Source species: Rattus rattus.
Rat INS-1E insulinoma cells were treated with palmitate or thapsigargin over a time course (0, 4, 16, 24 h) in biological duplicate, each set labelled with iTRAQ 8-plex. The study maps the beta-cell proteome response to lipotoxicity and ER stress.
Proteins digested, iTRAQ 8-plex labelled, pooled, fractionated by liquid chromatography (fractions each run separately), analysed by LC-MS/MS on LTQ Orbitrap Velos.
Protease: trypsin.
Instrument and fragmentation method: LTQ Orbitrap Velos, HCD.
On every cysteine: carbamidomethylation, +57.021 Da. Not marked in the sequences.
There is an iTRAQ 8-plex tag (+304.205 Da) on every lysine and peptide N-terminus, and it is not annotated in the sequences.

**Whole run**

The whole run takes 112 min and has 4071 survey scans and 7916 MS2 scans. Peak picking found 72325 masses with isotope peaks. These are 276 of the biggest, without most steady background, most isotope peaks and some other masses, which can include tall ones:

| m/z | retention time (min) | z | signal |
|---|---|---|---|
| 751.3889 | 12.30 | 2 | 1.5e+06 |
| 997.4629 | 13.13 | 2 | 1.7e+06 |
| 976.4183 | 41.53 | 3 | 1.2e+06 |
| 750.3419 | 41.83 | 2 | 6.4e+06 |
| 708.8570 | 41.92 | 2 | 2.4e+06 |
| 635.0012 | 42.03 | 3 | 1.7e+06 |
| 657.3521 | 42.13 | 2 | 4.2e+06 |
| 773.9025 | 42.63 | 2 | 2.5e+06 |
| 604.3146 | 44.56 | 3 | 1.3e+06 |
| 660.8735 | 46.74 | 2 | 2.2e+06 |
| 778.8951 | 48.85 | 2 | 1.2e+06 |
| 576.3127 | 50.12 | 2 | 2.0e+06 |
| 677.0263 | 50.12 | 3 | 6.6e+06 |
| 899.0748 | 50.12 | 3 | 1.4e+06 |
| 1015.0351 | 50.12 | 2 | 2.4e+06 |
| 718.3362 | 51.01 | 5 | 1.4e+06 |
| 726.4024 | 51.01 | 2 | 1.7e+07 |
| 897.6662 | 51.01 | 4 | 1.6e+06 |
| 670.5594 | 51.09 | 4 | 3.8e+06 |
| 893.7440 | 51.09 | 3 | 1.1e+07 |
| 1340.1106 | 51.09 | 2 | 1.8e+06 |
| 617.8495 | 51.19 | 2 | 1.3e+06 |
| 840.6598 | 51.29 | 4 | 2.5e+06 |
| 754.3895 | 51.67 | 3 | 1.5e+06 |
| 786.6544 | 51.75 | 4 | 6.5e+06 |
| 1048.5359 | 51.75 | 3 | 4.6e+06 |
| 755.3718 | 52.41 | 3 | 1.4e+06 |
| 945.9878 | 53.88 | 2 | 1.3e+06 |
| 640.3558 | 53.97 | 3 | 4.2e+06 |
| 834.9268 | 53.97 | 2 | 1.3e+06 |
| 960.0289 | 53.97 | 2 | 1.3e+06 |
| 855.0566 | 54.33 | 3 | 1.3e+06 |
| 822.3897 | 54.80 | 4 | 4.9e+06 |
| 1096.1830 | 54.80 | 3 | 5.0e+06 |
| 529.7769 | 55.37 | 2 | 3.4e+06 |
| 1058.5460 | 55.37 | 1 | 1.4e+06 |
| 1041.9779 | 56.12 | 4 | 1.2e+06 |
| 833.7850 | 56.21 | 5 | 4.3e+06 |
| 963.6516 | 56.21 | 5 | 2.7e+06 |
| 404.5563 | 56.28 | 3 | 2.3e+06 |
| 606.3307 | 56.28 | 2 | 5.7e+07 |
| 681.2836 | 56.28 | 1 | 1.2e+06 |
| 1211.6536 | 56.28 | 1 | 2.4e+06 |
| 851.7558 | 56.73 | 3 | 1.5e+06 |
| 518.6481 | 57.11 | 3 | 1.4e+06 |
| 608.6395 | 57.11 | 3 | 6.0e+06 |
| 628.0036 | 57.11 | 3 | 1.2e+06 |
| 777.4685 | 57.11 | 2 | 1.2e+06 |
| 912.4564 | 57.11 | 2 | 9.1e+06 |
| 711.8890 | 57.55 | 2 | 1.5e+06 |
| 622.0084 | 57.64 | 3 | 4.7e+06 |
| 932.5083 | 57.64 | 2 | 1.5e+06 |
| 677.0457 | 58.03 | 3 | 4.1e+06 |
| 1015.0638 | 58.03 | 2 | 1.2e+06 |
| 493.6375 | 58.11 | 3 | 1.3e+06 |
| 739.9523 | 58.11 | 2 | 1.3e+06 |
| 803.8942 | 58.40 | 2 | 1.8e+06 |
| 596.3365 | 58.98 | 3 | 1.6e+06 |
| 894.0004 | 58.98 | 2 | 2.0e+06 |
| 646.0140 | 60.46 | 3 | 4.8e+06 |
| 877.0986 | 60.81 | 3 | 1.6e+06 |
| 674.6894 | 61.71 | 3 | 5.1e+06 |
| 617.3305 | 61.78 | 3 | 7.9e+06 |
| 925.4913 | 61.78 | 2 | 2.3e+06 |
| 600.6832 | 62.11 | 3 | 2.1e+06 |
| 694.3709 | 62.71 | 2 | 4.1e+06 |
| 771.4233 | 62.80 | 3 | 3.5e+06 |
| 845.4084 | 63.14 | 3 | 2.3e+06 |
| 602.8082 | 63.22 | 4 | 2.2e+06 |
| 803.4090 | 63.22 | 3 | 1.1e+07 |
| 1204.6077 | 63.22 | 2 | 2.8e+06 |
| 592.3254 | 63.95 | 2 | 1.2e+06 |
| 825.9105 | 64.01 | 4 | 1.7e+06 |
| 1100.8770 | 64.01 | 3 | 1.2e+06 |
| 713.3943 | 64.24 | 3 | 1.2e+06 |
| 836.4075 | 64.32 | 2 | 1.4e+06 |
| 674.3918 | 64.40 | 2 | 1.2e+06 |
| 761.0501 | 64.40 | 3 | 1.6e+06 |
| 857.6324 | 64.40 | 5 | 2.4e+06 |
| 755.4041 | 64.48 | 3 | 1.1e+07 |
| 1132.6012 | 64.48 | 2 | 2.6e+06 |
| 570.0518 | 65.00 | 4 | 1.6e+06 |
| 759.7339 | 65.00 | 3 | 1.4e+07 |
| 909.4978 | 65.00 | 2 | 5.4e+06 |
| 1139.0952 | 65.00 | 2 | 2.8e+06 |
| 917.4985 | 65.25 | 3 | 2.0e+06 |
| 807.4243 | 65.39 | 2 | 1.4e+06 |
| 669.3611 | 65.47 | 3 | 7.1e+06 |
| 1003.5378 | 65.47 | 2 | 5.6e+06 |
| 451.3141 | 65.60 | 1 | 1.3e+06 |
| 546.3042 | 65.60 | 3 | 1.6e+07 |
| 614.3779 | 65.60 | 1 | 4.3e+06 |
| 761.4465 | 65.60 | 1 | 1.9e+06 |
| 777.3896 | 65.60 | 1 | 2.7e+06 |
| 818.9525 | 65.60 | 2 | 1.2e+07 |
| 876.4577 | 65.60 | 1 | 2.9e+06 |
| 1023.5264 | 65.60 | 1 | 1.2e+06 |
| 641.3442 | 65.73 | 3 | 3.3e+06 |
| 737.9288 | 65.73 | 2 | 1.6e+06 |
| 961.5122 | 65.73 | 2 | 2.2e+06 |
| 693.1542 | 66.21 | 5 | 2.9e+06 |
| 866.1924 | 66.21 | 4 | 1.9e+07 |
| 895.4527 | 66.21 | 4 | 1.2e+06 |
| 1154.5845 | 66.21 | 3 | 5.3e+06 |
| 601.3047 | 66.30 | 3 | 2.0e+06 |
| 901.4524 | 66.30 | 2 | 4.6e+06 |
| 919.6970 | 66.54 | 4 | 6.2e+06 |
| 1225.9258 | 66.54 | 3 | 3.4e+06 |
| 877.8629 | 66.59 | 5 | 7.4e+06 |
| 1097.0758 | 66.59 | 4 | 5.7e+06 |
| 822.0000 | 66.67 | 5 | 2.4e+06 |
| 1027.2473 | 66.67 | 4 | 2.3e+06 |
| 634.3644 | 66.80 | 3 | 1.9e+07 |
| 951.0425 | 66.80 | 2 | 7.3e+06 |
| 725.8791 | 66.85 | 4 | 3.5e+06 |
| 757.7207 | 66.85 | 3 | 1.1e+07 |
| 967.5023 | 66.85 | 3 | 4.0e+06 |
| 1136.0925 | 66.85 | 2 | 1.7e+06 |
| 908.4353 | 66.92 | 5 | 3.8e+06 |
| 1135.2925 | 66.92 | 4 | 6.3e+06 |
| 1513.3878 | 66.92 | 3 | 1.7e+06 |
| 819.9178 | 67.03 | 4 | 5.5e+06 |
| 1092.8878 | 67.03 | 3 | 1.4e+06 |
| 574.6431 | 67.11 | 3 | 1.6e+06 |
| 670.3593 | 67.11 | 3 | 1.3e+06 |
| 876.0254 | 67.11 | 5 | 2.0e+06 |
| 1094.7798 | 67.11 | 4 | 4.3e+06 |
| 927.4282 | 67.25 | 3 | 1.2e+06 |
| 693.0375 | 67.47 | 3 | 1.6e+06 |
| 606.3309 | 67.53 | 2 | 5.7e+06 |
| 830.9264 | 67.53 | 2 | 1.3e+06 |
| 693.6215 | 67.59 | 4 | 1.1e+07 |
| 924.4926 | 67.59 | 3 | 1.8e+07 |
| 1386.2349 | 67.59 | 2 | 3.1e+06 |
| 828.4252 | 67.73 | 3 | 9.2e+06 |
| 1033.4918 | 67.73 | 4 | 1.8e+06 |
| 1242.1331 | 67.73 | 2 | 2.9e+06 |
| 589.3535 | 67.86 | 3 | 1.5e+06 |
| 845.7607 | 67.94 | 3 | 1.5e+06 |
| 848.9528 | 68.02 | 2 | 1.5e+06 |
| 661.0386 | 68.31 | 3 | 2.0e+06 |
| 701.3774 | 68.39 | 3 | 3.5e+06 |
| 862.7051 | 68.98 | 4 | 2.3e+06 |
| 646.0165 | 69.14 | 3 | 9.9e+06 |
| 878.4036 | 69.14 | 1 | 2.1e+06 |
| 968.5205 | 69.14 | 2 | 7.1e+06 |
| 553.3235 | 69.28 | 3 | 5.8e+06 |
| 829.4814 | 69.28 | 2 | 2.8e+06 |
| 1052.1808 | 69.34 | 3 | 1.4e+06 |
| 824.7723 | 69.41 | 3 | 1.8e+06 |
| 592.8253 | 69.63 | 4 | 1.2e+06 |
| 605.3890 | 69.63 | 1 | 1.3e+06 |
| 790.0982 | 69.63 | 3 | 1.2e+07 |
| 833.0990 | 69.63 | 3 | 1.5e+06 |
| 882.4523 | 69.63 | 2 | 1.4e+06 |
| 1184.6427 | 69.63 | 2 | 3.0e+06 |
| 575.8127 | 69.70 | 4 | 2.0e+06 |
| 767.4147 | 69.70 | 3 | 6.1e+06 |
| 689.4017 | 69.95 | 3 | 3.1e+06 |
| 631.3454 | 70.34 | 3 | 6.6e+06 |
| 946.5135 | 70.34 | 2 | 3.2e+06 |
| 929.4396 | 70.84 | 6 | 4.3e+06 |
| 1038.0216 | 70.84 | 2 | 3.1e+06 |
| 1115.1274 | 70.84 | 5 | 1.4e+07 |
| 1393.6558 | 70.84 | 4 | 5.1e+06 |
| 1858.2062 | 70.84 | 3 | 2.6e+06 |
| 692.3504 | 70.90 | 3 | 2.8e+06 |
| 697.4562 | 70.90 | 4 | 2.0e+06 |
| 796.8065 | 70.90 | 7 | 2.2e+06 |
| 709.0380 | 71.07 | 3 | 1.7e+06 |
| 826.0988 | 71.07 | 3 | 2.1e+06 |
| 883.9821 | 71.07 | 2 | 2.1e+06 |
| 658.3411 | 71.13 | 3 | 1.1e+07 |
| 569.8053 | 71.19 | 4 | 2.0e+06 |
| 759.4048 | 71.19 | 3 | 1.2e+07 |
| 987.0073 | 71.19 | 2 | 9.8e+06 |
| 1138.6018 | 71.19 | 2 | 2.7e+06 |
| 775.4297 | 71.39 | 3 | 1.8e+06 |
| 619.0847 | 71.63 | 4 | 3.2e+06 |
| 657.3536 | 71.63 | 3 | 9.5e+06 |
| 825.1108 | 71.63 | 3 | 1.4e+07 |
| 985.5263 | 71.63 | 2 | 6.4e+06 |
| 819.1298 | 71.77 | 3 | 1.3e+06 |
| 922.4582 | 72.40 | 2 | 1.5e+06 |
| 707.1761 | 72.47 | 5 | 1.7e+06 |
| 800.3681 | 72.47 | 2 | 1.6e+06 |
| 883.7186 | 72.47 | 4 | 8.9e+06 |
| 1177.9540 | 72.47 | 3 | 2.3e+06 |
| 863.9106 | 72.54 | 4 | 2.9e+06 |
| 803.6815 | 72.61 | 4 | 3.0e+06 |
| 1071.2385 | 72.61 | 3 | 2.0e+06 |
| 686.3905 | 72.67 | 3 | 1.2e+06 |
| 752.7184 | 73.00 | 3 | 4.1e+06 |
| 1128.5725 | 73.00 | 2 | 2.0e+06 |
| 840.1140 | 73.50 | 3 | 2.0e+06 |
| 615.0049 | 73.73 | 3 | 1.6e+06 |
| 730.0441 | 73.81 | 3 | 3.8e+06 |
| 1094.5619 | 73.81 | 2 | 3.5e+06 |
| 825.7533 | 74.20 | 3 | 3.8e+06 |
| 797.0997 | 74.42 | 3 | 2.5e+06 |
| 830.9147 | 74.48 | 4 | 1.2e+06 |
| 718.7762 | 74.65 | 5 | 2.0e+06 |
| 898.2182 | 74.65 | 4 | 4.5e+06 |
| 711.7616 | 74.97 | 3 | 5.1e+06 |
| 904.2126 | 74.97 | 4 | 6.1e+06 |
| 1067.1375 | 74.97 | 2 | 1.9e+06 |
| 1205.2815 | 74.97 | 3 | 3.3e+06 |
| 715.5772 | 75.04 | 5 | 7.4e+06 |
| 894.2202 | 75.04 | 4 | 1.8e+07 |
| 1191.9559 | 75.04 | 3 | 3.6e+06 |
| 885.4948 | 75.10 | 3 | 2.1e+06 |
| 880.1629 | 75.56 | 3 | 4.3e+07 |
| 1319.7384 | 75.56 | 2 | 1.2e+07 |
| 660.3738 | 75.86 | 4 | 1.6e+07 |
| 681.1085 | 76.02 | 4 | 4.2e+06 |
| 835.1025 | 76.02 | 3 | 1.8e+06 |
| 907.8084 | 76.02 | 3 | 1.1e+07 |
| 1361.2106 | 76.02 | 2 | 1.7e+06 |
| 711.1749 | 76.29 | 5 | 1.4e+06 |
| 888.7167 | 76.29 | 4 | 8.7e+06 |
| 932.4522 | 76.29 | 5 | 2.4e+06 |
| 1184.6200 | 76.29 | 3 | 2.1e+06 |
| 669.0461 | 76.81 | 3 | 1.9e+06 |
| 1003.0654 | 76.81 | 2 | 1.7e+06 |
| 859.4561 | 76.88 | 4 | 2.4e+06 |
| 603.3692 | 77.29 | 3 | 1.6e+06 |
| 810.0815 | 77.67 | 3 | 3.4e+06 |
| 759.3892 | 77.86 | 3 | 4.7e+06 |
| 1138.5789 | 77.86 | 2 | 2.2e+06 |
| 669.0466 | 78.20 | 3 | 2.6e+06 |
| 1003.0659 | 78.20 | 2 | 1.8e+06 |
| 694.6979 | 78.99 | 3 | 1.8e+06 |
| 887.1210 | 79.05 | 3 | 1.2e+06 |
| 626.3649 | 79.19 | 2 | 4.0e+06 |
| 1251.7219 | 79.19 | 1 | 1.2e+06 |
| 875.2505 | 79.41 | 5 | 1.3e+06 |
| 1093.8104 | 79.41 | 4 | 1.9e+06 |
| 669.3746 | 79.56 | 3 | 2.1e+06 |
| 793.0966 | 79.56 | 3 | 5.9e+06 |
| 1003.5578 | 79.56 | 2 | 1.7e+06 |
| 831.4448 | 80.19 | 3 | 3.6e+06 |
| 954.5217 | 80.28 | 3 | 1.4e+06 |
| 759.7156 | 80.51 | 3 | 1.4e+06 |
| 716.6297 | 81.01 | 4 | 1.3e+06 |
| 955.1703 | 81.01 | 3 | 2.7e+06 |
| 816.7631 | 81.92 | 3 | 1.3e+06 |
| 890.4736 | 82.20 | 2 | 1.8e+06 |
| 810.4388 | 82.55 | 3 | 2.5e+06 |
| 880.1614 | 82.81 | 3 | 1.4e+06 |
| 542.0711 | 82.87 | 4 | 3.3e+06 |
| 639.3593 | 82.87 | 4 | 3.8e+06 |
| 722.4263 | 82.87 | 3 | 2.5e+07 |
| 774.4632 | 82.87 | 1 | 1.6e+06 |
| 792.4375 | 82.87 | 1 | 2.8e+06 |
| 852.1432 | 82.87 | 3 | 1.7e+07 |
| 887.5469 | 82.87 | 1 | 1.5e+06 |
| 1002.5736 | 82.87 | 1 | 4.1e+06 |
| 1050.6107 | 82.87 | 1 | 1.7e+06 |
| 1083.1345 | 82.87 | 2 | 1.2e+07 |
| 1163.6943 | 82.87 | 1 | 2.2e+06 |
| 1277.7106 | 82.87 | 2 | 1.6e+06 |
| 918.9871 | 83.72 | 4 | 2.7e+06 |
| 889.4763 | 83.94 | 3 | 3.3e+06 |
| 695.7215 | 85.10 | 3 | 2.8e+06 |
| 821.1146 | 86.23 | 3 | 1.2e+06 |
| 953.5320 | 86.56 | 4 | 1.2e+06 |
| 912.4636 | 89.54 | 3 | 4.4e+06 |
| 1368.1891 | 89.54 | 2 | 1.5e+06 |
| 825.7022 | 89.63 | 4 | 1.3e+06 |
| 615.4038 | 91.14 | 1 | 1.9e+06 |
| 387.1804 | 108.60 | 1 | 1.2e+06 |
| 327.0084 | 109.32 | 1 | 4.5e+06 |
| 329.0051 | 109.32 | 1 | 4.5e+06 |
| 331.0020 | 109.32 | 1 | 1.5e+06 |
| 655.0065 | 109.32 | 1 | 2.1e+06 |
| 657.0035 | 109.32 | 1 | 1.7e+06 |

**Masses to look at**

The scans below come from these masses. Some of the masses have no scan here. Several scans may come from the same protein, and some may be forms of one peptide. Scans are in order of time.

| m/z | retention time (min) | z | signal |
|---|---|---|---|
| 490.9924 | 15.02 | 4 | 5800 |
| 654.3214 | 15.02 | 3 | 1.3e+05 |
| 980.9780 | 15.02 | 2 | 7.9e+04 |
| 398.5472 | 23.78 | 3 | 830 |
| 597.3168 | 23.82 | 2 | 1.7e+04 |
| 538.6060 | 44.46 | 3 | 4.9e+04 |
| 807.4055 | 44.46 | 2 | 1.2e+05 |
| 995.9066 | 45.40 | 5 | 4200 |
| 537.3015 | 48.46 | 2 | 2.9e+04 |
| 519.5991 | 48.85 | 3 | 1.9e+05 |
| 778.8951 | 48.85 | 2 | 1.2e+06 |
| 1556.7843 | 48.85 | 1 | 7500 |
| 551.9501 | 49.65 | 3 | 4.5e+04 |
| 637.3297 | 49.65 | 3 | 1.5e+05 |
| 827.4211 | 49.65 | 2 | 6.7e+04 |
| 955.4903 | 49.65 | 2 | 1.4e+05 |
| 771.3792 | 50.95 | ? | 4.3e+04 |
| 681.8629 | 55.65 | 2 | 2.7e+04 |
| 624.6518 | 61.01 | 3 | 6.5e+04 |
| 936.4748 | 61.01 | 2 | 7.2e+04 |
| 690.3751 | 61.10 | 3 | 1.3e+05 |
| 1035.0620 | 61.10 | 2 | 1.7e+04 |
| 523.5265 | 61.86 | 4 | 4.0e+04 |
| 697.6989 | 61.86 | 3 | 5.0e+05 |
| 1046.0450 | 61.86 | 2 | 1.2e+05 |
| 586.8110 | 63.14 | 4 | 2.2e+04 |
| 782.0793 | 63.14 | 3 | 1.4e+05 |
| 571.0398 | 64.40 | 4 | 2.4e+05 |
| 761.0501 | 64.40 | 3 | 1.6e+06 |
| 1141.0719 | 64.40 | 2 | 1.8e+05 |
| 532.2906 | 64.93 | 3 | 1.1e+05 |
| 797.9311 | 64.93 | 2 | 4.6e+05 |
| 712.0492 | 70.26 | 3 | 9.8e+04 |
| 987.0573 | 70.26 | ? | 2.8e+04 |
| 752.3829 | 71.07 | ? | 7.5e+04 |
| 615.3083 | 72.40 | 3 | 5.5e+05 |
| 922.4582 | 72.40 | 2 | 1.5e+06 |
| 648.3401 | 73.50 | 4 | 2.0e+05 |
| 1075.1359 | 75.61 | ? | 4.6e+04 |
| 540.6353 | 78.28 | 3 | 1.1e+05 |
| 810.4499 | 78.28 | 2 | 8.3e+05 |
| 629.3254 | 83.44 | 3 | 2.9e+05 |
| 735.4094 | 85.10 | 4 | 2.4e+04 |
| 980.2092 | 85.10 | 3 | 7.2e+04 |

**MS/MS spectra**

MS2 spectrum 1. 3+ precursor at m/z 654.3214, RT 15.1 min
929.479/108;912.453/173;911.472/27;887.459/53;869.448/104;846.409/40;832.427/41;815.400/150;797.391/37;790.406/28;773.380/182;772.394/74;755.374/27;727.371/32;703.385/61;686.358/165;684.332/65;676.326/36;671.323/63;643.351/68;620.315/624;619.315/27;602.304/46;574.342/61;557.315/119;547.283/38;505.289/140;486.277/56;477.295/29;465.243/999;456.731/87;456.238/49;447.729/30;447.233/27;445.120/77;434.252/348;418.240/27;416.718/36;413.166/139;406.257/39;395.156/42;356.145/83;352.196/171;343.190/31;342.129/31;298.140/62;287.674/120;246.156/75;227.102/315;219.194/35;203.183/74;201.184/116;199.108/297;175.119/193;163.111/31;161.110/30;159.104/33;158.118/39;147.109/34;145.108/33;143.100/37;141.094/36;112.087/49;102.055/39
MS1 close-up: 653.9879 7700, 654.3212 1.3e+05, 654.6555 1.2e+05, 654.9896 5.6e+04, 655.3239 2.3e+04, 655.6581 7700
Assigned peaks:
ion	m/z
y8++	465.243
b3	620.315
b1	434.252
int. PE	227.102
int. PE-CO	199.108
y1	175.119
y8-NH3	912.453
y6++	352.196
y6-NH3	686.358
y7-NH3	815.400
b2	505.289
int. ADPE	413.166
y5++	287.674
y5-NH3	557.315
y8	929.479
y8-NH3++	456.731
int. PEE	356.145
y2	246.156
int. PEEATR	684.332
y12++	671.323
int. PEA	298.140
y6	703.385
y5	574.342
y4-NH3	486.277
imm. R-NH3	112.087
y8-H2O++	456.238
b3-H2O	602.304
y7	832.427
b5	846.409
a1	406.257
imm. E	102.055
y7++	416.718
y6-H2O++	343.190
int. DPE	342.129
a2	477.295
y8-H2O	911.472
Best match: EADPEADPEEATRAR - very high

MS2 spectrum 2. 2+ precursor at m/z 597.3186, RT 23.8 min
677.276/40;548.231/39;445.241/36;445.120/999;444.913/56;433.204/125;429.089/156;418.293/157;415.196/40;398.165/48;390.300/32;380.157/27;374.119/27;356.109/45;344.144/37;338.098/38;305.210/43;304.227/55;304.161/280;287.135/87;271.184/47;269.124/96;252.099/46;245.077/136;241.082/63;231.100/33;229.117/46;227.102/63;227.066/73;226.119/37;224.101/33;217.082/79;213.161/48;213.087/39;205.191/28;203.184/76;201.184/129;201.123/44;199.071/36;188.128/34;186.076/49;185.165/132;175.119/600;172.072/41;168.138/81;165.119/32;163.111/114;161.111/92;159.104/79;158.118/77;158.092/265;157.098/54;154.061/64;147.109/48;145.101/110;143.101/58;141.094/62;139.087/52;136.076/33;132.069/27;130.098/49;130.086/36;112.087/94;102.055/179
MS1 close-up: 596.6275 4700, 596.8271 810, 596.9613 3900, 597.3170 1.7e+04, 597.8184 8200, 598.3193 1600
Assigned peaks:
ion	m/z
y1	175.119
y2	304.161
y1-NH3	158.092
imm. E	102.055
b1	418.293
y3	433.204
imm. R-NH3	112.087
y2-NH3	287.135
int. EDE-H2O	356.109
tag ion	305.210
y5	677.276
y3-H2O	415.196
y4	548.231
int. VED	344.144
a1	390.300
int. EDE	374.119
y6-NH3++	380.157
Best match: LVEDEER - very high

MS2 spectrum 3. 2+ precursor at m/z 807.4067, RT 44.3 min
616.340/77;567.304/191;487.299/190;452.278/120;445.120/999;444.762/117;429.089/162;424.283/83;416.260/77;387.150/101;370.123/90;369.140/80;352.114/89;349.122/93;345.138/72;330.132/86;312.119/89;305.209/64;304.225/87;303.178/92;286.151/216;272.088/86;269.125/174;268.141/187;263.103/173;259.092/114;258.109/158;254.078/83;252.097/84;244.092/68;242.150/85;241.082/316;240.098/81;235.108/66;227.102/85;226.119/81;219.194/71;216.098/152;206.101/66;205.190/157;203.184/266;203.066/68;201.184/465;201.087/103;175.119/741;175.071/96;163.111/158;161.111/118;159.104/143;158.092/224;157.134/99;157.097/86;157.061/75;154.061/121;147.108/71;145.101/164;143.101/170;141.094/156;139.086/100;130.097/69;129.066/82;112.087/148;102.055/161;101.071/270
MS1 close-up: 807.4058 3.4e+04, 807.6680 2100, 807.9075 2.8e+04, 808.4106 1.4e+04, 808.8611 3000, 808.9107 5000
Assigned peaks:
ion	m/z
y1	175.119
imm. Q	101.071
y1-NH3	158.092
y2-NH3	286.151
b2	567.304
y4	487.299
imm. E	102.055
imm. R-NH3	112.087
b1	452.278
int. QEE	387.150
y2	303.178
int. EEA-H2O	312.119
int. EEA	330.132
a1	424.283
int. QEE-H2O	369.140
y5	616.340
y3	416.260
int. SQE	345.138
tag ion	305.209
Best match: FDSSQEEALQR - very high

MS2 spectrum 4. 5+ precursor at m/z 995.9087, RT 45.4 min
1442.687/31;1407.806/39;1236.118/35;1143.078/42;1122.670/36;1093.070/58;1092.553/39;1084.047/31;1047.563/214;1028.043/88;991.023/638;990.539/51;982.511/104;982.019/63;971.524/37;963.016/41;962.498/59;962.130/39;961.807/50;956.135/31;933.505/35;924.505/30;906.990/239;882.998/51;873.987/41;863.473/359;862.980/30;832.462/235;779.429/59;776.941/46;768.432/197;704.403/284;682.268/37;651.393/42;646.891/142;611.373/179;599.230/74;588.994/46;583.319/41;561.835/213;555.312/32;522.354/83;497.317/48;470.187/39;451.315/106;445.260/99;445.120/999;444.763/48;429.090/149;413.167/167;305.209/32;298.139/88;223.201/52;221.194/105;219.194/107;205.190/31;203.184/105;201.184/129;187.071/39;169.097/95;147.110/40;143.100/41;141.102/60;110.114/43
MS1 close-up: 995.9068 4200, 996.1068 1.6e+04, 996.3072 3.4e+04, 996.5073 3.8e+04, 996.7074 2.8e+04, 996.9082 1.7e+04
Assigned peaks:
ion	m/z
b13++	991.023
y10++	863.473
b8++	704.403
y11++	906.990
b10++	832.462
b14++	1047.563
b5++	561.835
b9++	768.432
b6++	611.373
b7++	646.891
y1	451.315
b13-NH3++	982.511
int. PA	169.097
y13++	1028.043
int. PAE	298.139
y2	522.354
b13-H2O++	982.019
int. PA-CO	141.102
y8++	779.429
y12-NH3++	962.498
y14++ isotope	1093.070
b4++	497.317
y15++	1143.078
y3	651.393
b11-H2O++	873.987
b8	1407.806
y14++	1092.553
int. AD	187.071
b5	1122.670
b12++	933.505
y17++	1236.118
tag ion	305.209
y14-NH3++	1084.047
b12-H2O++	924.505
Best match: GKQAEVADQQTTDLPAENGETENQSPASEEEKEAK - very high

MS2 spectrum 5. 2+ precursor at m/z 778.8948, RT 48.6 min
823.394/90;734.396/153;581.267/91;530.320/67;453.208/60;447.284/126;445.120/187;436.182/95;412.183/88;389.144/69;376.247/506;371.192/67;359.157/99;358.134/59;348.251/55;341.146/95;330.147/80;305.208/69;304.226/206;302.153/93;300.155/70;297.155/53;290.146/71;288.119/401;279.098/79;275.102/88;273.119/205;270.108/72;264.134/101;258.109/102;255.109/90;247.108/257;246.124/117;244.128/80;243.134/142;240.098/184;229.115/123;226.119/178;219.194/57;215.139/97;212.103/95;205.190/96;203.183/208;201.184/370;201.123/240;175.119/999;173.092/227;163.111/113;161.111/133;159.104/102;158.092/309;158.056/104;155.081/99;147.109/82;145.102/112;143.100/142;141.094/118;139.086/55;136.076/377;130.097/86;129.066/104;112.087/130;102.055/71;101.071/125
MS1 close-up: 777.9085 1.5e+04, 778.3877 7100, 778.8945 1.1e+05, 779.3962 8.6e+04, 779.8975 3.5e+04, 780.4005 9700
Assigned peaks:
ion	m/z
y1	175.119
b1	376.247
int. TAD	288.119
imm. Y	136.076
y1-NH3	158.092
y2-NH3	273.119
int. ATA-H2O	226.119
b5	734.396
imm. R-NH3	112.087
b2	447.284
imm. Q	101.071
int. ATAD	359.157
y3-NH3	436.182
y4	581.267
y6	823.394
int. ATA	244.128
int. TAD-H2O	270.108
y2	290.146
imm. E	102.055
int. ADL	300.155
tag ion	305.208
int. LEQ	371.192
b3-H2O	530.320
y3	453.208
a1	348.251
Best match: AATADLEQYDR - very high

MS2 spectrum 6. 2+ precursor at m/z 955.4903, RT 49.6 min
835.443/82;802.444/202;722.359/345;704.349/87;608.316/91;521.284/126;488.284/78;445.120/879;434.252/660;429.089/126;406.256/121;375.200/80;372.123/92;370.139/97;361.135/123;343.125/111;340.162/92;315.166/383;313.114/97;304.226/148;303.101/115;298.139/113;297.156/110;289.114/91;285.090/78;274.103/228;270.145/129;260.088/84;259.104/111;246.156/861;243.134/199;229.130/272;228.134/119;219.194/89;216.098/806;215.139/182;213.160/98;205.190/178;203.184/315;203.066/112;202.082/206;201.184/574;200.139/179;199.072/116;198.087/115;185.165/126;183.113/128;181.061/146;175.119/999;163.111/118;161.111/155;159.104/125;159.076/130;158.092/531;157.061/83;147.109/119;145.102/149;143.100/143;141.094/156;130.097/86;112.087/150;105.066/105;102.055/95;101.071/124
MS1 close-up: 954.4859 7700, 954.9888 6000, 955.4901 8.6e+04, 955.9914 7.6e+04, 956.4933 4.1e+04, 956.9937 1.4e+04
Assigned peaks:
ion	m/z
y1	175.119
y2	246.156
b1	434.252
y1-NH3	158.092
int. SNL	315.166
b4	722.359
y2-NH3	229.130
int. TGD	274.103
y7	802.444
imm. R-NH3	112.087
b2	521.284
imm. Q	101.071
int. TGDS	361.135
a1	406.256
int. SNL-H2O	297.156
imm. E	102.055
int. SSN	289.114
b3	608.316
b4-H2O	704.349
int. GDS	260.088
b5	835.443
y3	375.200
y4	488.284
Best match: ESSNLTGDSQVLEAR - very high

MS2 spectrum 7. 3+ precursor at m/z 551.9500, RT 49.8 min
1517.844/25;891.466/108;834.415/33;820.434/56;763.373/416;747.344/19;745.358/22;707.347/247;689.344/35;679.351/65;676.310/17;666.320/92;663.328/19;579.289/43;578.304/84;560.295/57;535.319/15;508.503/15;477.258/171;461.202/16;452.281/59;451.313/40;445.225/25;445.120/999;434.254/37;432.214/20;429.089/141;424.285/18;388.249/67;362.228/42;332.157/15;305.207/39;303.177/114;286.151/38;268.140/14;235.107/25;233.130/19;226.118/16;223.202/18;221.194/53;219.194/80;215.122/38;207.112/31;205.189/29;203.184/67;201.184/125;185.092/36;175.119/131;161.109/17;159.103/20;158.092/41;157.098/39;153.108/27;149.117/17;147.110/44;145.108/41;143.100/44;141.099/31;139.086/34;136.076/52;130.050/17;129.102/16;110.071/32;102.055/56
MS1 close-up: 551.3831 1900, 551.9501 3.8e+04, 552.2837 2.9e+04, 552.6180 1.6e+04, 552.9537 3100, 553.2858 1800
Assigned peaks:
ion	m/z
y6	763.373
b4	707.347
b2	477.258
y1	175.119
y2	303.177
b6	891.466
y5	666.320
b3	578.304
a4	679.351
b3-H2O	560.295
imm. E	102.055
b5	820.434
y4	579.289
b1	362.228
y1-NH3	158.092
tag ion	305.207
y2-NH3	286.151
b4-H2O	689.344
y7	834.415
y6-H2O	745.358
y3	432.214
int. PSFE	461.202
int. PSF	332.157
Best match: GDTELAPSFEQR - very high

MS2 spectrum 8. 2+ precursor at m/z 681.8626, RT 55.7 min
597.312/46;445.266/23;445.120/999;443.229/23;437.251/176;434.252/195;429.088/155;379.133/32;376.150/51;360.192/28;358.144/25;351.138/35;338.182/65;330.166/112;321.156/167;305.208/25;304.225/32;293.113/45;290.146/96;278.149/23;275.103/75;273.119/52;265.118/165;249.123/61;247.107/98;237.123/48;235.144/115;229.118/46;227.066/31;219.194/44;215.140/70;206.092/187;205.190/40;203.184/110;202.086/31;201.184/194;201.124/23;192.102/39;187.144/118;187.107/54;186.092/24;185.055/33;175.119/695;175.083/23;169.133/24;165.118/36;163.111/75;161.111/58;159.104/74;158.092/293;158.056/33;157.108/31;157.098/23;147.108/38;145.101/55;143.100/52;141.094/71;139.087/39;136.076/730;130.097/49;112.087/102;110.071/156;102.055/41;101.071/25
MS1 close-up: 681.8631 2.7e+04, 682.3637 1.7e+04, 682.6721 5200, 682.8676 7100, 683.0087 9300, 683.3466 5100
Assigned peaks:
ion	m/z
imm. Y	136.076
y1	175.119
y1-NH3	158.092
b1	434.252
y3	437.251
y2-NH3	321.156
int. TLD	330.166
imm. R-NH3	112.087
y2	338.182
b2	597.312
imm. E	102.055
y1-H2O	157.108
tag ion	305.208
Best match: EYTLDVYR - very high

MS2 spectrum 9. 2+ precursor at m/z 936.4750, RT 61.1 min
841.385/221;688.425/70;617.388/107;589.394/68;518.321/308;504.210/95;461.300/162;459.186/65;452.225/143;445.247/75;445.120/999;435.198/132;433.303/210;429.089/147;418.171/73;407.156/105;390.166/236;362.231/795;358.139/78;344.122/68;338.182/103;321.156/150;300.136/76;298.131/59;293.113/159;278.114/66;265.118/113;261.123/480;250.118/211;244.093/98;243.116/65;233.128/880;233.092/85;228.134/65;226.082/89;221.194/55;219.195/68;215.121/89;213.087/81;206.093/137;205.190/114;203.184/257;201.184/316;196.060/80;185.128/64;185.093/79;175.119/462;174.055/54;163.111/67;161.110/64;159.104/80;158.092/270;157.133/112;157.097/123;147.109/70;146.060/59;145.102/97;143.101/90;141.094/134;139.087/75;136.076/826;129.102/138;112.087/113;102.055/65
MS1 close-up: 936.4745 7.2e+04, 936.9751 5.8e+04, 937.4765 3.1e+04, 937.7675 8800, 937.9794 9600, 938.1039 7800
Assigned peaks:
ion	m/z
imm. Y	136.076
b1	362.231
y1	175.119
b3	518.321
y1-NH3	158.092
int. PYE	390.166
y6	841.385
a2	433.303
b2	461.300
y2-NH3	321.156
y3	452.225
y3-NH3	435.198
imm. R-NH3	112.087
b4	617.388
int. YEN	407.156
y2	338.182
int. PYEN	504.210
b5	688.425
a4	589.394
int. GVA	228.134
imm. E	102.055
Best match: GVGVALDDPYENYR - very high

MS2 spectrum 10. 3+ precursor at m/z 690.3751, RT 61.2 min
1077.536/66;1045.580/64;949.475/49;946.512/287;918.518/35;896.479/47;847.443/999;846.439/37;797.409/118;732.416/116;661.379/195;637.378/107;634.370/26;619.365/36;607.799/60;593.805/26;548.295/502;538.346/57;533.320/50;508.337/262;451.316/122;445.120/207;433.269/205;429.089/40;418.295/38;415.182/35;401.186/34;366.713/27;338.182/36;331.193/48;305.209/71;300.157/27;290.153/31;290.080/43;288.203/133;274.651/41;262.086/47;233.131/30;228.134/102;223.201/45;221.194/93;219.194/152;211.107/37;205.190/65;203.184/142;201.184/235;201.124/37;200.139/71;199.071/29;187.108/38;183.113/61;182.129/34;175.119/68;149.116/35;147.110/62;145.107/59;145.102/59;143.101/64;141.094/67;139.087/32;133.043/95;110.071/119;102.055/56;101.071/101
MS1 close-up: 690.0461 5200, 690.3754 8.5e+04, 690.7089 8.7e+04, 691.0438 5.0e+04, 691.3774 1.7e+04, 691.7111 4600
Assigned peaks:
ion	m/z
b5	847.443
b2	548.295
b6	946.512
y2	508.337
b1	433.269
b3	661.379
y1	451.316
y4	797.409
b4	732.416
y3	637.378
int. VQ	228.134
imm. Q	101.071
imm. C(cam)	133.043
int. VQ-CO	200.139
tag ion	305.209
b7	1045.580
imm. E	102.055
int. CE-CO	262.086
y5	896.479
int. CE	290.080
y3-H2O	619.365
int. DLAD	415.182
a6	918.518
int. DLA	300.157
Best match: QDLADVVQVCEGK - very high

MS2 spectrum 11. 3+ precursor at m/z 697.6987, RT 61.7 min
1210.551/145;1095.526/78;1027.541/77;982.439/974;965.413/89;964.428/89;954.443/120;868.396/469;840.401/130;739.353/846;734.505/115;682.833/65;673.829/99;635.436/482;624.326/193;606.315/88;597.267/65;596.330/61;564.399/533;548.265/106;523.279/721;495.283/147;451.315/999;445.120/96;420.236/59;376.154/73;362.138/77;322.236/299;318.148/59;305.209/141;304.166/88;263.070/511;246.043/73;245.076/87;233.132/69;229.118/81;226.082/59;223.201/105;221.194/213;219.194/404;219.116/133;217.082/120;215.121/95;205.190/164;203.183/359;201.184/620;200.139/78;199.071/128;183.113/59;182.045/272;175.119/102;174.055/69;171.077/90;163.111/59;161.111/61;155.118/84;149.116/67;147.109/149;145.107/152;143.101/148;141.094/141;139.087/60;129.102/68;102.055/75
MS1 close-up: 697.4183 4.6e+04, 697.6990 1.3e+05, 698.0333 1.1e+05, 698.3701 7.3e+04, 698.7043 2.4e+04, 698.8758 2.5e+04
Assigned peaks:
ion	m/z
y1	451.315
b5	982.439
b3	739.353
b1	523.279
y2	564.399
int. DM[Oxidation]	263.070
y3	635.436
b4	868.396
b2	624.326
a1	495.283
b7	1210.551
tag ion	305.209
a4	840.401
int. TD-H2O	199.071
int. TD	217.082
a5	954.443
y4	734.505
b5-H2O	964.428
b5-NH3	965.413
b2-H2O	606.315
int. DE	245.076
int. ID	229.118
b6	1095.526
int. DM[Oxidation]V	362.138
imm. E	102.055
int. IDM[Oxidation]	376.154
a2	596.330
int. M[Oxidation]VA	318.148
Best match: W[Dioxidation]TDENIDM[Oxidation]VALK - high

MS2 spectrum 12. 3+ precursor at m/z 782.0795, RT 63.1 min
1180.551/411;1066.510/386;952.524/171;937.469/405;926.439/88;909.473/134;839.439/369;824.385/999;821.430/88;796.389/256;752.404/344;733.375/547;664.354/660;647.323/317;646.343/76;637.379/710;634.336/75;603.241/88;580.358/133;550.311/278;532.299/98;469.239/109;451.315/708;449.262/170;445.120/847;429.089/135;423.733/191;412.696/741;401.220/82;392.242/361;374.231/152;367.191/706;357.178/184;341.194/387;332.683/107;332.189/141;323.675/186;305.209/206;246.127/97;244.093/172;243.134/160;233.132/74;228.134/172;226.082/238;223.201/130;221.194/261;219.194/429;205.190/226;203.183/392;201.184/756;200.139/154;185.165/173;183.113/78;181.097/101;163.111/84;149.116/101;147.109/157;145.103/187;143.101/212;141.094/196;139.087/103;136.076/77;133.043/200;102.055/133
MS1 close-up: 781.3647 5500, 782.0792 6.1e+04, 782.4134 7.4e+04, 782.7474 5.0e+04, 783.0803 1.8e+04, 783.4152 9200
Assigned peaks:
ion	m/z
b5	824.385
y3	637.379
y1	451.315
b4	664.354
b8	1180.551
b6	937.469
b7	1066.510
y5	839.439
b1	392.242
y4	752.404
b4-NH3	647.323
b3	550.311
a5	796.389
tag ion	305.209
imm. C(cam)	133.043
int. LEN	357.178
y6	952.524
b2	449.262
a6	909.473
imm. E	102.055
y2	580.358
b3-H2O	532.299
y5-H2O	821.430
b4-H2O	646.343
Best match: SGTNCLENLVISN[Deamidated]GEK - high

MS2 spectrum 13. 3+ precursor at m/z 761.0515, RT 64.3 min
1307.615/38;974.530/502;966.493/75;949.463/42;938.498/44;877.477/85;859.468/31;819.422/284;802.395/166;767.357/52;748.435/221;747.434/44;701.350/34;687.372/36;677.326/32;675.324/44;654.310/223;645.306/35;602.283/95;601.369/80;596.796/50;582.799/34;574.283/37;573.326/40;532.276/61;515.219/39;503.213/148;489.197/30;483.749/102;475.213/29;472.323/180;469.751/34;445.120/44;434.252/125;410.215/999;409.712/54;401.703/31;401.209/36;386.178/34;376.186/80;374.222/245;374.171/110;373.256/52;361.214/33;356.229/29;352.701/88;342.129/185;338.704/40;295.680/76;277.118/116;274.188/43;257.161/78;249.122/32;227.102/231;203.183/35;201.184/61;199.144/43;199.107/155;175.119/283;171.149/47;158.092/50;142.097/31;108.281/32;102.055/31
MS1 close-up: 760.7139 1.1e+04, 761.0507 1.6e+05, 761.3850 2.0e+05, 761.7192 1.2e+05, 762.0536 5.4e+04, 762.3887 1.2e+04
Assigned peaks:
ion	m/z
b4++	410.215
y8	974.530
b4	819.422
y1	175.119
int. PE	227.102
b8++	654.310
y6	748.435
int. PED	342.129
y4	472.323
b4-NH3	802.395
int. PE-CO	199.107
int. PEFE	503.213
b1	434.252
int. EF	277.118
int. FPE	374.171
b5++	483.749
int. PEFEV	602.283
b3++	352.701
y7	877.477
int. FEV	376.186
y5	601.369
y2-NH3	257.161
b2++	295.680
b5	966.493
b6++	532.276
y3	373.256
b10++	767.357
b7++	596.796
y1-NH3	158.092
int. VV-CO	171.149
a5	938.498
int. VV	199.144
y2	274.188
b5-NH3	949.463
b2-NH3	573.326
b8	1307.615
b4-H2O++	401.209
b3-NH3	687.372
b8-H2O++	645.306
int. PEFEVV	701.350
int. RND	386.178
int. EF-CO	249.122
imm. E	102.055
b4-NH3++	401.703
y7-H2O	859.468
int. DFPE	489.197
y3-NH3	356.229
Best match: ERNDFPEDPEFEVVVR - very high

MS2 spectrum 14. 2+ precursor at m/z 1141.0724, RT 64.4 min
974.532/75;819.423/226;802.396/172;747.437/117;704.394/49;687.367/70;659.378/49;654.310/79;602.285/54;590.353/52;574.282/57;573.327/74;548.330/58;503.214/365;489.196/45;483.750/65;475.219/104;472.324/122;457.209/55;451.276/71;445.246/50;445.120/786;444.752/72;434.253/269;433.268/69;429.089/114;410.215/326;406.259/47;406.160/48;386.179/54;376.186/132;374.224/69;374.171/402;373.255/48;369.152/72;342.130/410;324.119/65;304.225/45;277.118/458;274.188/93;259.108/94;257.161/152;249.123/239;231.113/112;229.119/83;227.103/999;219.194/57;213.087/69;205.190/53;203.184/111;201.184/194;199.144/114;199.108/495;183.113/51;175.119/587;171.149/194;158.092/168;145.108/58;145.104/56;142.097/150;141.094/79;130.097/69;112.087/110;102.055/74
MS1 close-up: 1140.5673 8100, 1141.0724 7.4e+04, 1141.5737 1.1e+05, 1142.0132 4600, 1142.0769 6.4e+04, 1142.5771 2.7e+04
Same neutral mass as scan 13, at another charge and at about the same time. The peaks in common include that scan's b1, b4, b8++, y1, y2, y3, y4 and y8.
Assigned peaks:
ion	m/z
y1	175.119
int. PED	342.130
int. FPE	374.171
int. PEFE	503.214
b1	434.253
b4	819.423
b4-NH3	802.396
y1-NH3	158.092
y2-NH3	257.161
int. FEV	376.186
y4	472.324
imm. R-NH3	112.087
y2	274.188
b8++	654.310
y8	974.532
imm. E	102.055
b2-NH3	573.327
b3-NH3	687.367
int. PED-H2O	324.119
int. RND	386.179
int. PEFEV	602.285
b2	590.353
b3	704.394
y3	373.255
int. EFE	406.160
a1	406.259
int. DFPE	489.196
Best match: ERNDFPEDPEFEVVVR - very high

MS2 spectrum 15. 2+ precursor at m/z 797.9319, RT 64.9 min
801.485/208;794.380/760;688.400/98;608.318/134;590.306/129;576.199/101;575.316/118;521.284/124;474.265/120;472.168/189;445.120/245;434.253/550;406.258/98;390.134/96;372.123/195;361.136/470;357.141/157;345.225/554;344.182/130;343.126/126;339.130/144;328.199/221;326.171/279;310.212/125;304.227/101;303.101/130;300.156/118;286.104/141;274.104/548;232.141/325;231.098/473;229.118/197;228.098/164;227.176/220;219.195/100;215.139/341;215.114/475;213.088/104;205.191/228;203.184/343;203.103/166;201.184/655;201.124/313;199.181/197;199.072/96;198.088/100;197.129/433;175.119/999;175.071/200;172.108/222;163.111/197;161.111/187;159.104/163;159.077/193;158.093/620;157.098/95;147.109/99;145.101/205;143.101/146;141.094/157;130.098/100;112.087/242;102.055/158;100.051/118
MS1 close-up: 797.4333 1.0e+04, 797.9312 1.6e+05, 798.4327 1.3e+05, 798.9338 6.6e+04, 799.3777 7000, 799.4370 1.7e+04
Assigned peaks:
ion	m/z
y1	175.119
b5	794.380
y1-NH3	158.093
y3	345.225
b1	434.253
int. SAD	274.104
y2-NH3	215.114
int. SSAD	361.136
y2	232.141
int. LTE-H2O	326.171
imm. R-NH3	112.087
y3-NH3	328.199
y7	801.485
imm. E	102.055
b3	608.318
int. LTE	344.182
b3-H2O	590.306
b2	521.284
y4	474.265
y5	575.316
int. ADI	300.156
y6	688.400
a1	406.258
Best match: ESSADILTEIGR - very high

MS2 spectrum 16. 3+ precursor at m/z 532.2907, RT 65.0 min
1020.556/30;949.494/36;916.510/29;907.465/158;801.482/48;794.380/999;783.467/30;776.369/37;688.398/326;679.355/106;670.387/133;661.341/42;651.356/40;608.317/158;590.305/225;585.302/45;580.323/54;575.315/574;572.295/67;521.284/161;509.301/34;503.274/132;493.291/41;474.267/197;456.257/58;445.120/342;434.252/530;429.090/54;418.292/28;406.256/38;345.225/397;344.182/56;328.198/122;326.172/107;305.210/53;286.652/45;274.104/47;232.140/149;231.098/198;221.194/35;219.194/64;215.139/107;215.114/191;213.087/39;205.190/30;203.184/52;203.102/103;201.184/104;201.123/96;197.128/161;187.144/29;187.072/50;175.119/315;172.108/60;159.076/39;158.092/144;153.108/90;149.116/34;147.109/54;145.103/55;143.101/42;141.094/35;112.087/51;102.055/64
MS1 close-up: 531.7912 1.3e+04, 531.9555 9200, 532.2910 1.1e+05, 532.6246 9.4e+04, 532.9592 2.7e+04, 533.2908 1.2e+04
Same neutral mass as scan 15, at another charge and at about the same time. The peaks in common include that scan's b5, y1, y2, y3, y4, y5, y6 and y7.
Assigned peaks:
ion	m/z
b5	794.380
y5	575.315
b1	434.252
y3	345.225
y6	688.398
y1	175.119
b3-H2O	590.305
int. TE	231.098
y4	474.267
y2-NH3	215.114
b2	521.284
int. LT-H2O	197.128
b3	608.317
b6	907.465
y2	232.140
y1-NH3	158.092
y6-H2O	670.387
b2-H2O	503.274
y3-NH3	328.198
int. LT	215.139
int. LTE-H2O	326.172
b4	679.355
int. TE-CO	203.102
imm. E	102.055
y4-H2O	456.257
int. LTE	344.182
a3	580.323
tag ion	305.210
imm. R-NH3	112.087
int. AD	187.072
y7	801.482
int. SAD	274.104
b4-H2O	661.341
a2	493.291
a4	651.356
int. SA	159.076
int. TE-H2O	213.087
a1	406.256
b5-H2O	776.369
y7-H2O	783.467
b7	1020.556
y8	916.510
int. LT-CO	187.144
Best match: ESSADILTEIGR - very high

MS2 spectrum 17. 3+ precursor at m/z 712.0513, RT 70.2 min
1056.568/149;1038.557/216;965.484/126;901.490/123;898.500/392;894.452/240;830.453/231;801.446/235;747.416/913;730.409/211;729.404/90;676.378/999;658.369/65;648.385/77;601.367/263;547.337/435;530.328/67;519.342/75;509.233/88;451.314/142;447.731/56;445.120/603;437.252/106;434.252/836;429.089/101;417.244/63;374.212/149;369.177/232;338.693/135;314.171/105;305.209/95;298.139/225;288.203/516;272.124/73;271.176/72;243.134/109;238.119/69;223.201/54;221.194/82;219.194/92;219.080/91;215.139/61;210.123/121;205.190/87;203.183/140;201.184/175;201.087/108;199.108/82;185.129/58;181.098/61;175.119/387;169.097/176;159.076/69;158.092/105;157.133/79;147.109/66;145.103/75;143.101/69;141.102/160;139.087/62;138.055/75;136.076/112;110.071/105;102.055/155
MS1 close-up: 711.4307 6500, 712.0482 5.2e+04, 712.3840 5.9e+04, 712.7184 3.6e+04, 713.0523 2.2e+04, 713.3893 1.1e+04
Assigned peaks:
ion	m/z
b3	676.378
b4	747.416
b1	434.252
y2	288.203
b2	547.337
y8	898.500
y1	175.119
y5	601.367
b5	894.452
y7	801.446
int. PAEA	369.177
b5-CH4SO	830.453
int. PAE	298.139
y10-H2O	1038.557
y6	730.409
int. PA	169.097
int. PA-CO	141.102
imm. E	102.055
y10	1056.568
b6	965.484
b6-CH4SO	901.490
int. LE	243.134
int. EA	201.087
y1-NH3	158.092
int. LEA	314.171
tag ion	305.209
int. AM[Oxidation]	219.080
b4-H2O	729.404
int. TP	199.108
int. AL-CO	157.133
a3	648.385
a2	519.342
int. AEA	272.124
y2-NH3	271.176
int. GT	159.076
y4	530.328
b3-H2O	658.369
y3	417.244
int. TP-H2O	181.098
int. LE-CO	215.139
int. AL	185.129
Best match: ELEAM[Oxidation]ALGTPAEAIEIR - very high

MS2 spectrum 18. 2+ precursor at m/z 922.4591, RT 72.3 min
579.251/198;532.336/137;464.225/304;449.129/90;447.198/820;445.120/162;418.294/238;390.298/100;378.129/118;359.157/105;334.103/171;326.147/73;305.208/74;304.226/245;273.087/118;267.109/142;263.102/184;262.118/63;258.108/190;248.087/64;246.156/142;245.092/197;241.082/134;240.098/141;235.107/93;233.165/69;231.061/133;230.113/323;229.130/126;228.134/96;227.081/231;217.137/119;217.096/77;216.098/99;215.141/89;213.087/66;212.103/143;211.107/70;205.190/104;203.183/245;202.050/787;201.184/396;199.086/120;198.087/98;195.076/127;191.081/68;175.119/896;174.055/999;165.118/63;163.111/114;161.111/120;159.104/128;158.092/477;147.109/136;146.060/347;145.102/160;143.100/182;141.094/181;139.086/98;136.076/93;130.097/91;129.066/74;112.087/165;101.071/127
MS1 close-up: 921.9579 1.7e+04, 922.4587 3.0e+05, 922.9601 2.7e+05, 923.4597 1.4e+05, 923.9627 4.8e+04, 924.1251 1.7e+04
Assigned peaks:
ion	m/z
y1	175.119
y3-NH3	447.198
y1-NH3	158.092
y3	464.225
b1	418.294
y4	579.251
imm. R-NH3	112.087
y2	246.156
b2	532.336
imm. Q	101.071
y2-NH3	229.130
int. FDD	378.129
int. TQE	359.157
a1	390.298
int. DDW[Dioxidation]	449.129
tag ion	305.208
Best match: LNTQEIFDDW[Dioxidation]AR - high

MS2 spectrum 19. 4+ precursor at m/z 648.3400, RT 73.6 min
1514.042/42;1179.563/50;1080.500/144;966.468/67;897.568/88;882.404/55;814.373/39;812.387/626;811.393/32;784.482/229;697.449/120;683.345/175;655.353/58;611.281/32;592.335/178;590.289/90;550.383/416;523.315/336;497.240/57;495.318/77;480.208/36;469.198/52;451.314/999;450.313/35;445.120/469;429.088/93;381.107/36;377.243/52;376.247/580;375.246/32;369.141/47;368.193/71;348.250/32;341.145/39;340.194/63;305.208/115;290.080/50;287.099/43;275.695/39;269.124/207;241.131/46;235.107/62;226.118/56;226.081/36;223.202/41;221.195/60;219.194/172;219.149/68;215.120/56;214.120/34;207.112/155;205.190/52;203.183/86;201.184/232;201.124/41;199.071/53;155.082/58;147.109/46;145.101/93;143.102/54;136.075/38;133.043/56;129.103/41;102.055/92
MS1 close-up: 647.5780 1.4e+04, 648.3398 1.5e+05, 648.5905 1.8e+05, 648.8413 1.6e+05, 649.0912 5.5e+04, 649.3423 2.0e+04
Assigned peaks:
ion	m/z
y1	451.314
b4	812.387
b1	376.247
y2	550.383
b2	523.315
y4	784.482
int. PGN	269.124
b3	683.345
int. SF-CO	207.112
b7	1080.500
y3	697.449
tag ion	305.208
imm. E	102.055
y5	897.568
a2	495.318
int. PGNV	368.193
b6	966.468
int. SF	235.107
a3	655.353
int. PG	155.082
int. PGNVE	497.240
imm. C(cam)	133.043
b1 isotope	377.243
int. CE	290.080
b8	1179.563
int. NN[Deamidated]G	287.099
int. LS	201.124
y2++	275.695
int. NV	214.120
a1	348.250
int. PGNVEN	611.281
Best match: AFCEPGNVENN[Deamidated]GVLSFVK - moderate; AFCEPGNVEN[Deamidated]NGVLSFVK - very low

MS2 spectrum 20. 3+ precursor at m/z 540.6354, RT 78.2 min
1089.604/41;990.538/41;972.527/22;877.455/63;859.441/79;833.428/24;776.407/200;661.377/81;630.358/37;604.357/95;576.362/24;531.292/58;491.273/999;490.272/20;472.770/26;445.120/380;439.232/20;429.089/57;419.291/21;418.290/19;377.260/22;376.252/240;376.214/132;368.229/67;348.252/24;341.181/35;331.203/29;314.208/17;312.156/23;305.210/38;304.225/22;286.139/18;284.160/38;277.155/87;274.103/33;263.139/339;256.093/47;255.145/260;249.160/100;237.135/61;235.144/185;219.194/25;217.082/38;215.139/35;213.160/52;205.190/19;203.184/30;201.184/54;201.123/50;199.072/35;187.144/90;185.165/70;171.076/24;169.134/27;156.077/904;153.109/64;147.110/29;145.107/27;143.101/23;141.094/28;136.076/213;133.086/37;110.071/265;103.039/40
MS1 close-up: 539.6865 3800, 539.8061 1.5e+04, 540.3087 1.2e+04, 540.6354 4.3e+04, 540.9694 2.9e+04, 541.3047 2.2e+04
Assigned peaks:
ion	m/z
b2	491.273
y1	156.077
int. VY	263.139
imm. H	110.071
y2	255.145
b1	376.252
imm. Y	136.076
b5	776.407
int. VY-CO	235.144
int. YL-CO	249.160
b3	604.357
int. TI-CO	187.144
int. YL	277.155
b4	661.377
b6-H2O	859.441
int. IV-CO	185.165
y3	368.229
b6	877.455
y2-H2O	237.135
y4	531.292
int. IV	213.160
int. GDT-H2O	256.093
b8	1089.604
b7	990.538
int. DT	217.082
tag ion	305.210
y5	630.358
int. DT-H2O	199.072
int. TI	215.139
int. GDT	274.103
a1	348.252
a3	576.362
b1 isotope	377.260
b7-H2O	972.527
int. DIG	286.139
int. TIV	314.208
Best match: ADIGDTIVYLVH - very high

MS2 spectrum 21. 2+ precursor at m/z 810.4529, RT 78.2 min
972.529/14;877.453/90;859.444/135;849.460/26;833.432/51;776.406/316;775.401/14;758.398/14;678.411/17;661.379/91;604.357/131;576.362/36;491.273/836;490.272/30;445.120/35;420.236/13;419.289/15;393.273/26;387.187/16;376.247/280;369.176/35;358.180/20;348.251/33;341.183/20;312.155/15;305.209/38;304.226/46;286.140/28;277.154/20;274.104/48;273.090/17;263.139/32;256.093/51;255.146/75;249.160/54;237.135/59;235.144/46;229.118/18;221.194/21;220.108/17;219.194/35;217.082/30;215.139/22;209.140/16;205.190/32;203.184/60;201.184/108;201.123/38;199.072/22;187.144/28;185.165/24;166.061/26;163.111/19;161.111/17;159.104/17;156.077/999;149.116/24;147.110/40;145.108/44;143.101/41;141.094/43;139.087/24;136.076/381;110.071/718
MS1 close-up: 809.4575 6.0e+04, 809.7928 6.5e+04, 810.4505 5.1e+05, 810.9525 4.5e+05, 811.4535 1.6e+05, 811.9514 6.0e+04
The same neutral mass as scan 20, at another charge and at about the same time. The peaks in common include that scan's b1, b2, b3, b4, b5, b6, y1 and y2.
Assigned peaks:
ion	m/z
y1	156.077
b2	491.273
imm. H	110.071
imm. Y	136.076
b5	776.406
b1	376.247
b6-H2O	859.444
b3	604.357
b4	661.379
b6	877.453
y2	255.146
y2-H2O	237.135
int. YL-CO	249.160
int. GDT-H2O	256.093
int. GDT	274.104
int. VY-CO	235.144
int. DI-CO	201.123
tag ion	305.209
a3	576.362
a1	348.251
int. VY	263.139
int. DT	217.082
int. DIG	286.140
int. TI-CO	187.144
a6	849.460
int. TI	215.139
int. DT-H2O	199.072
int. YL	277.154
int. DI	229.118
int. IGDT	387.187
b5-H2O	758.398
b7-H2O	972.529
Best match: ADIGDTIVYLVH - very high

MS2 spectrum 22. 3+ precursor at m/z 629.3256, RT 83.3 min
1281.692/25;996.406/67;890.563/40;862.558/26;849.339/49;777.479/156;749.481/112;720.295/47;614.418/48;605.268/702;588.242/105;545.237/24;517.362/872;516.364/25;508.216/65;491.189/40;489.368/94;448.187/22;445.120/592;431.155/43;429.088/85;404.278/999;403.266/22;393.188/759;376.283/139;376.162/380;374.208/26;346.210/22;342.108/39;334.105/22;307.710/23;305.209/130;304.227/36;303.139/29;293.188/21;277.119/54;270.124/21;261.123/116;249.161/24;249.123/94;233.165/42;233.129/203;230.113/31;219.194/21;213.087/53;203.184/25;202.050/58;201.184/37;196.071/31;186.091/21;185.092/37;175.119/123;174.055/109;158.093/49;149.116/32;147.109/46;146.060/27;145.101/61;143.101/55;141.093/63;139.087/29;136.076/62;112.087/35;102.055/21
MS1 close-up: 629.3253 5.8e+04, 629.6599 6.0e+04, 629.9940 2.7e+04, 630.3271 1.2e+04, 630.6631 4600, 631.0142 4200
Assigned peaks: no ion series assigned
Best match: not identified

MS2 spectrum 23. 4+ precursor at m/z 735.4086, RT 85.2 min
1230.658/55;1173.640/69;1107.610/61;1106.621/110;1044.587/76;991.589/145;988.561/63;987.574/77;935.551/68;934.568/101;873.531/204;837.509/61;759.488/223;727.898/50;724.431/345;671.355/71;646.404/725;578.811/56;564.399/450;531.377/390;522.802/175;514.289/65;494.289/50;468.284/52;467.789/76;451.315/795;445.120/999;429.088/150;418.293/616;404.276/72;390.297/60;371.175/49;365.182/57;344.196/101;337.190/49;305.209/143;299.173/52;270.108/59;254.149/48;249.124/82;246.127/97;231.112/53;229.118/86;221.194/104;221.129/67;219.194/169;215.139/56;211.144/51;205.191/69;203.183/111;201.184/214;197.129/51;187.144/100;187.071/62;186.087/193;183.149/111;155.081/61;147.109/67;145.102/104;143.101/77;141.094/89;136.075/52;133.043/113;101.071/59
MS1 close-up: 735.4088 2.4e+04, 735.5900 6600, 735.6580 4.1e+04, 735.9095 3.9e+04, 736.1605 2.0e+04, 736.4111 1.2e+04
Assigned peaks:
ion	m/z
y1	451.315
b3	646.404
b1	418.293
y2	564.399
b2	531.377
y3	724.431
b4	759.488
b5	873.531
int. GQ	186.087
y6	991.589
tag ion	305.209
imm. C(cam)	133.043
int. PL-CO	183.149
y7	1106.621
y5	934.568
int. TI-CO	187.144
int. ID	229.118
int. FT	249.124
b6	987.574
y5++	467.789
b7	1044.587
b8	1173.640
int. FT-CO	221.129
b6 isotope	988.561
int. GE	187.071
y7 isotope	1107.610
y4	837.509
int. GP	155.081
a1	390.297
int. DGP	270.108
imm. Q	101.071
int. TI	215.139
b9	1230.658
int. FT-H2O	231.112
y5++ isotope	468.284
int. GQI	299.173
int. TI-H2O	197.129
int. PL	211.144
int. PLC	371.175
Best match: LIDLNNGEGQIFTIDGPLCLK - very high

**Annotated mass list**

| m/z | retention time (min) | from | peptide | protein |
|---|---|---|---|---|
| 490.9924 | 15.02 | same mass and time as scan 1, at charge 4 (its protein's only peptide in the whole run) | EADPEADPEEATRAR | Aatf (rests on one peptide) |
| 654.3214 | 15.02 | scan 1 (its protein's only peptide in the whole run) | EADPEADPEEATRAR | Aatf (rests on one peptide) |
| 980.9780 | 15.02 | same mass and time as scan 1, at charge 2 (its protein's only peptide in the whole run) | EADPEADPEEATRAR | Aatf (rests on one peptide) |
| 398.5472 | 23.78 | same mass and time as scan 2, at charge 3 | LVEDEER | Dync1h1 |
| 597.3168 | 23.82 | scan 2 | LVEDEER | Dync1h1 |
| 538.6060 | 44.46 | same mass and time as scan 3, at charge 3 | FDSSQEEALQR | Rrp12 |
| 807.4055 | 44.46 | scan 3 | FDSSQEEALQR | Rrp12 |
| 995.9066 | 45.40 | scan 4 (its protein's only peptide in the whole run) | GKQAEVADQQTTDLPAENGETENQSPASEEEKEAK | Hmgn1 (rests on one peptide) |
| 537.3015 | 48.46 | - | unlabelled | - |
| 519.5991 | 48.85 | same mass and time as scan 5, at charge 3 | AATADLEQYDR | Nucb2 |
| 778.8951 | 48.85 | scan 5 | AATADLEQYDR | Nucb2 |
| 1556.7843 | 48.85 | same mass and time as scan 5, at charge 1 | AATADLEQYDR | Nucb2 |
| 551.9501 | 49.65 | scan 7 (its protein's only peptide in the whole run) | GDTELAPSFEQR | Carmil2 (rests on one peptide) |
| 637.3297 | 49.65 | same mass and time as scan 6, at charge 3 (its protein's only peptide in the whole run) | ESSNLTGDSQVLEAR | Syne1 (rests on one peptide) |
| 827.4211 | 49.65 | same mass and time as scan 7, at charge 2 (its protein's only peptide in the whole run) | GDTELAPSFEQR | Carmil2 (rests on one peptide) |
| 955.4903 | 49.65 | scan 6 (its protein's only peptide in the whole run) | ESSNLTGDSQVLEAR | Syne1 (rests on one peptide) |
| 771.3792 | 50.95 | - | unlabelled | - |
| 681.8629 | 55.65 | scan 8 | EYTLDVYR | Yars1 |
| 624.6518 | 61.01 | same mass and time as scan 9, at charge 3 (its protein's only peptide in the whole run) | GVGVALDDPYENYR | Cherp (rests on one peptide) |
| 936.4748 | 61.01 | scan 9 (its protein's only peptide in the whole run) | GVGVALDDPYENYR | Cherp (rests on one peptide) |
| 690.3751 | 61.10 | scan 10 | QDLADVVQVCEGK | Dync1h1 |
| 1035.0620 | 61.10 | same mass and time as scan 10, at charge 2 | QDLADVVQVCEGK | Dync1h1 |
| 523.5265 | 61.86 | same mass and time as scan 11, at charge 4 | W[Dioxidation]TDENIDM[Oxidation]VALK | Dync1h1 |
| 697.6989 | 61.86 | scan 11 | W[Dioxidation]TDENIDM[Oxidation]VALK | Dync1h1 |
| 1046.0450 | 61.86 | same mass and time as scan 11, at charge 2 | W[Dioxidation]TDENIDM[Oxidation]VALK | Dync1h1 |
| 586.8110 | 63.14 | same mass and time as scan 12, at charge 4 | SGTNCLENLVISN[Deamidated]GEK | Arfgef2 |
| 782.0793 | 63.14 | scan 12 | SGTNCLENLVISN[Deamidated]GEK | Arfgef2 |
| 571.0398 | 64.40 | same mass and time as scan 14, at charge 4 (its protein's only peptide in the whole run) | ERNDFPEDPEFEVVVR | Pi4k2a (rests on one peptide) |
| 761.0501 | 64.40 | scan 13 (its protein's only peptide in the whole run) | ERNDFPEDPEFEVVVR | Pi4k2a (rests on one peptide) |
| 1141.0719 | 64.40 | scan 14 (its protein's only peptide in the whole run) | ERNDFPEDPEFEVVVR | Pi4k2a (rests on one peptide) |
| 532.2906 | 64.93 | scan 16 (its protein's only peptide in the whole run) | ESSADILTEIGR | Tmem109 (rests on one peptide) |
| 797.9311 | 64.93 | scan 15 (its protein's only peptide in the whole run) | ESSADILTEIGR | Tmem109 (rests on one peptide) |
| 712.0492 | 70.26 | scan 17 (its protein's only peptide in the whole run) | ELEAM[Oxidation]ALGTPAEAIEIR | Tacc2 (rests on one peptide) |
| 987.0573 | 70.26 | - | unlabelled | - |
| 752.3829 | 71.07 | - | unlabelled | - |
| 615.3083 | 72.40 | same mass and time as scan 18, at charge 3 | LNTQEIFDDW[Dioxidation]AR | Dync1h1 |
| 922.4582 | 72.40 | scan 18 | LNTQEIFDDW[Dioxidation]AR | Dync1h1 |
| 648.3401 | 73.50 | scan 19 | AFCEPGNVENN[Deamidated]GVLSFVK (uncertain) | Yars1 |
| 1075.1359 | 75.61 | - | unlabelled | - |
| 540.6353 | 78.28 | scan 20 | ADIGDTIVYLVH | Lars1 |
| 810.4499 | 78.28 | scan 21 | ADIGDTIVYLVH | Lars1 |
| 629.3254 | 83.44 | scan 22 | unlabelled | - |
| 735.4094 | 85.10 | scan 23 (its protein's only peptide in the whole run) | LIDLNNGEGQIFTIDGPLCLK | Ints14 (rests on one peptide) |
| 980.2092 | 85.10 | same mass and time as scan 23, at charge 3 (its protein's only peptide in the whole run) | LIDLNNGEGQIFTIDGPLCLK | Ints14 (rests on one peptide) |

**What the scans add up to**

- Scans 2, 10, 11 and 18: 4 peptides of Cytoplasmic dynein 1 heavy chain 1 (Dync1h1, P38650, Rattus norvegicus). These scans cover residues 691-702, 2835-2841, 2843-2854 and 4427-4439 of its 4644 residues.
- Scans 8 and 19: 2 peptides of Tyrosine--tRNA ligase, cytoplasmic (Yars1, Q4KM49, Rattus norvegicus). These scans cover residues 128-135 and 248-265 of its 528 residues.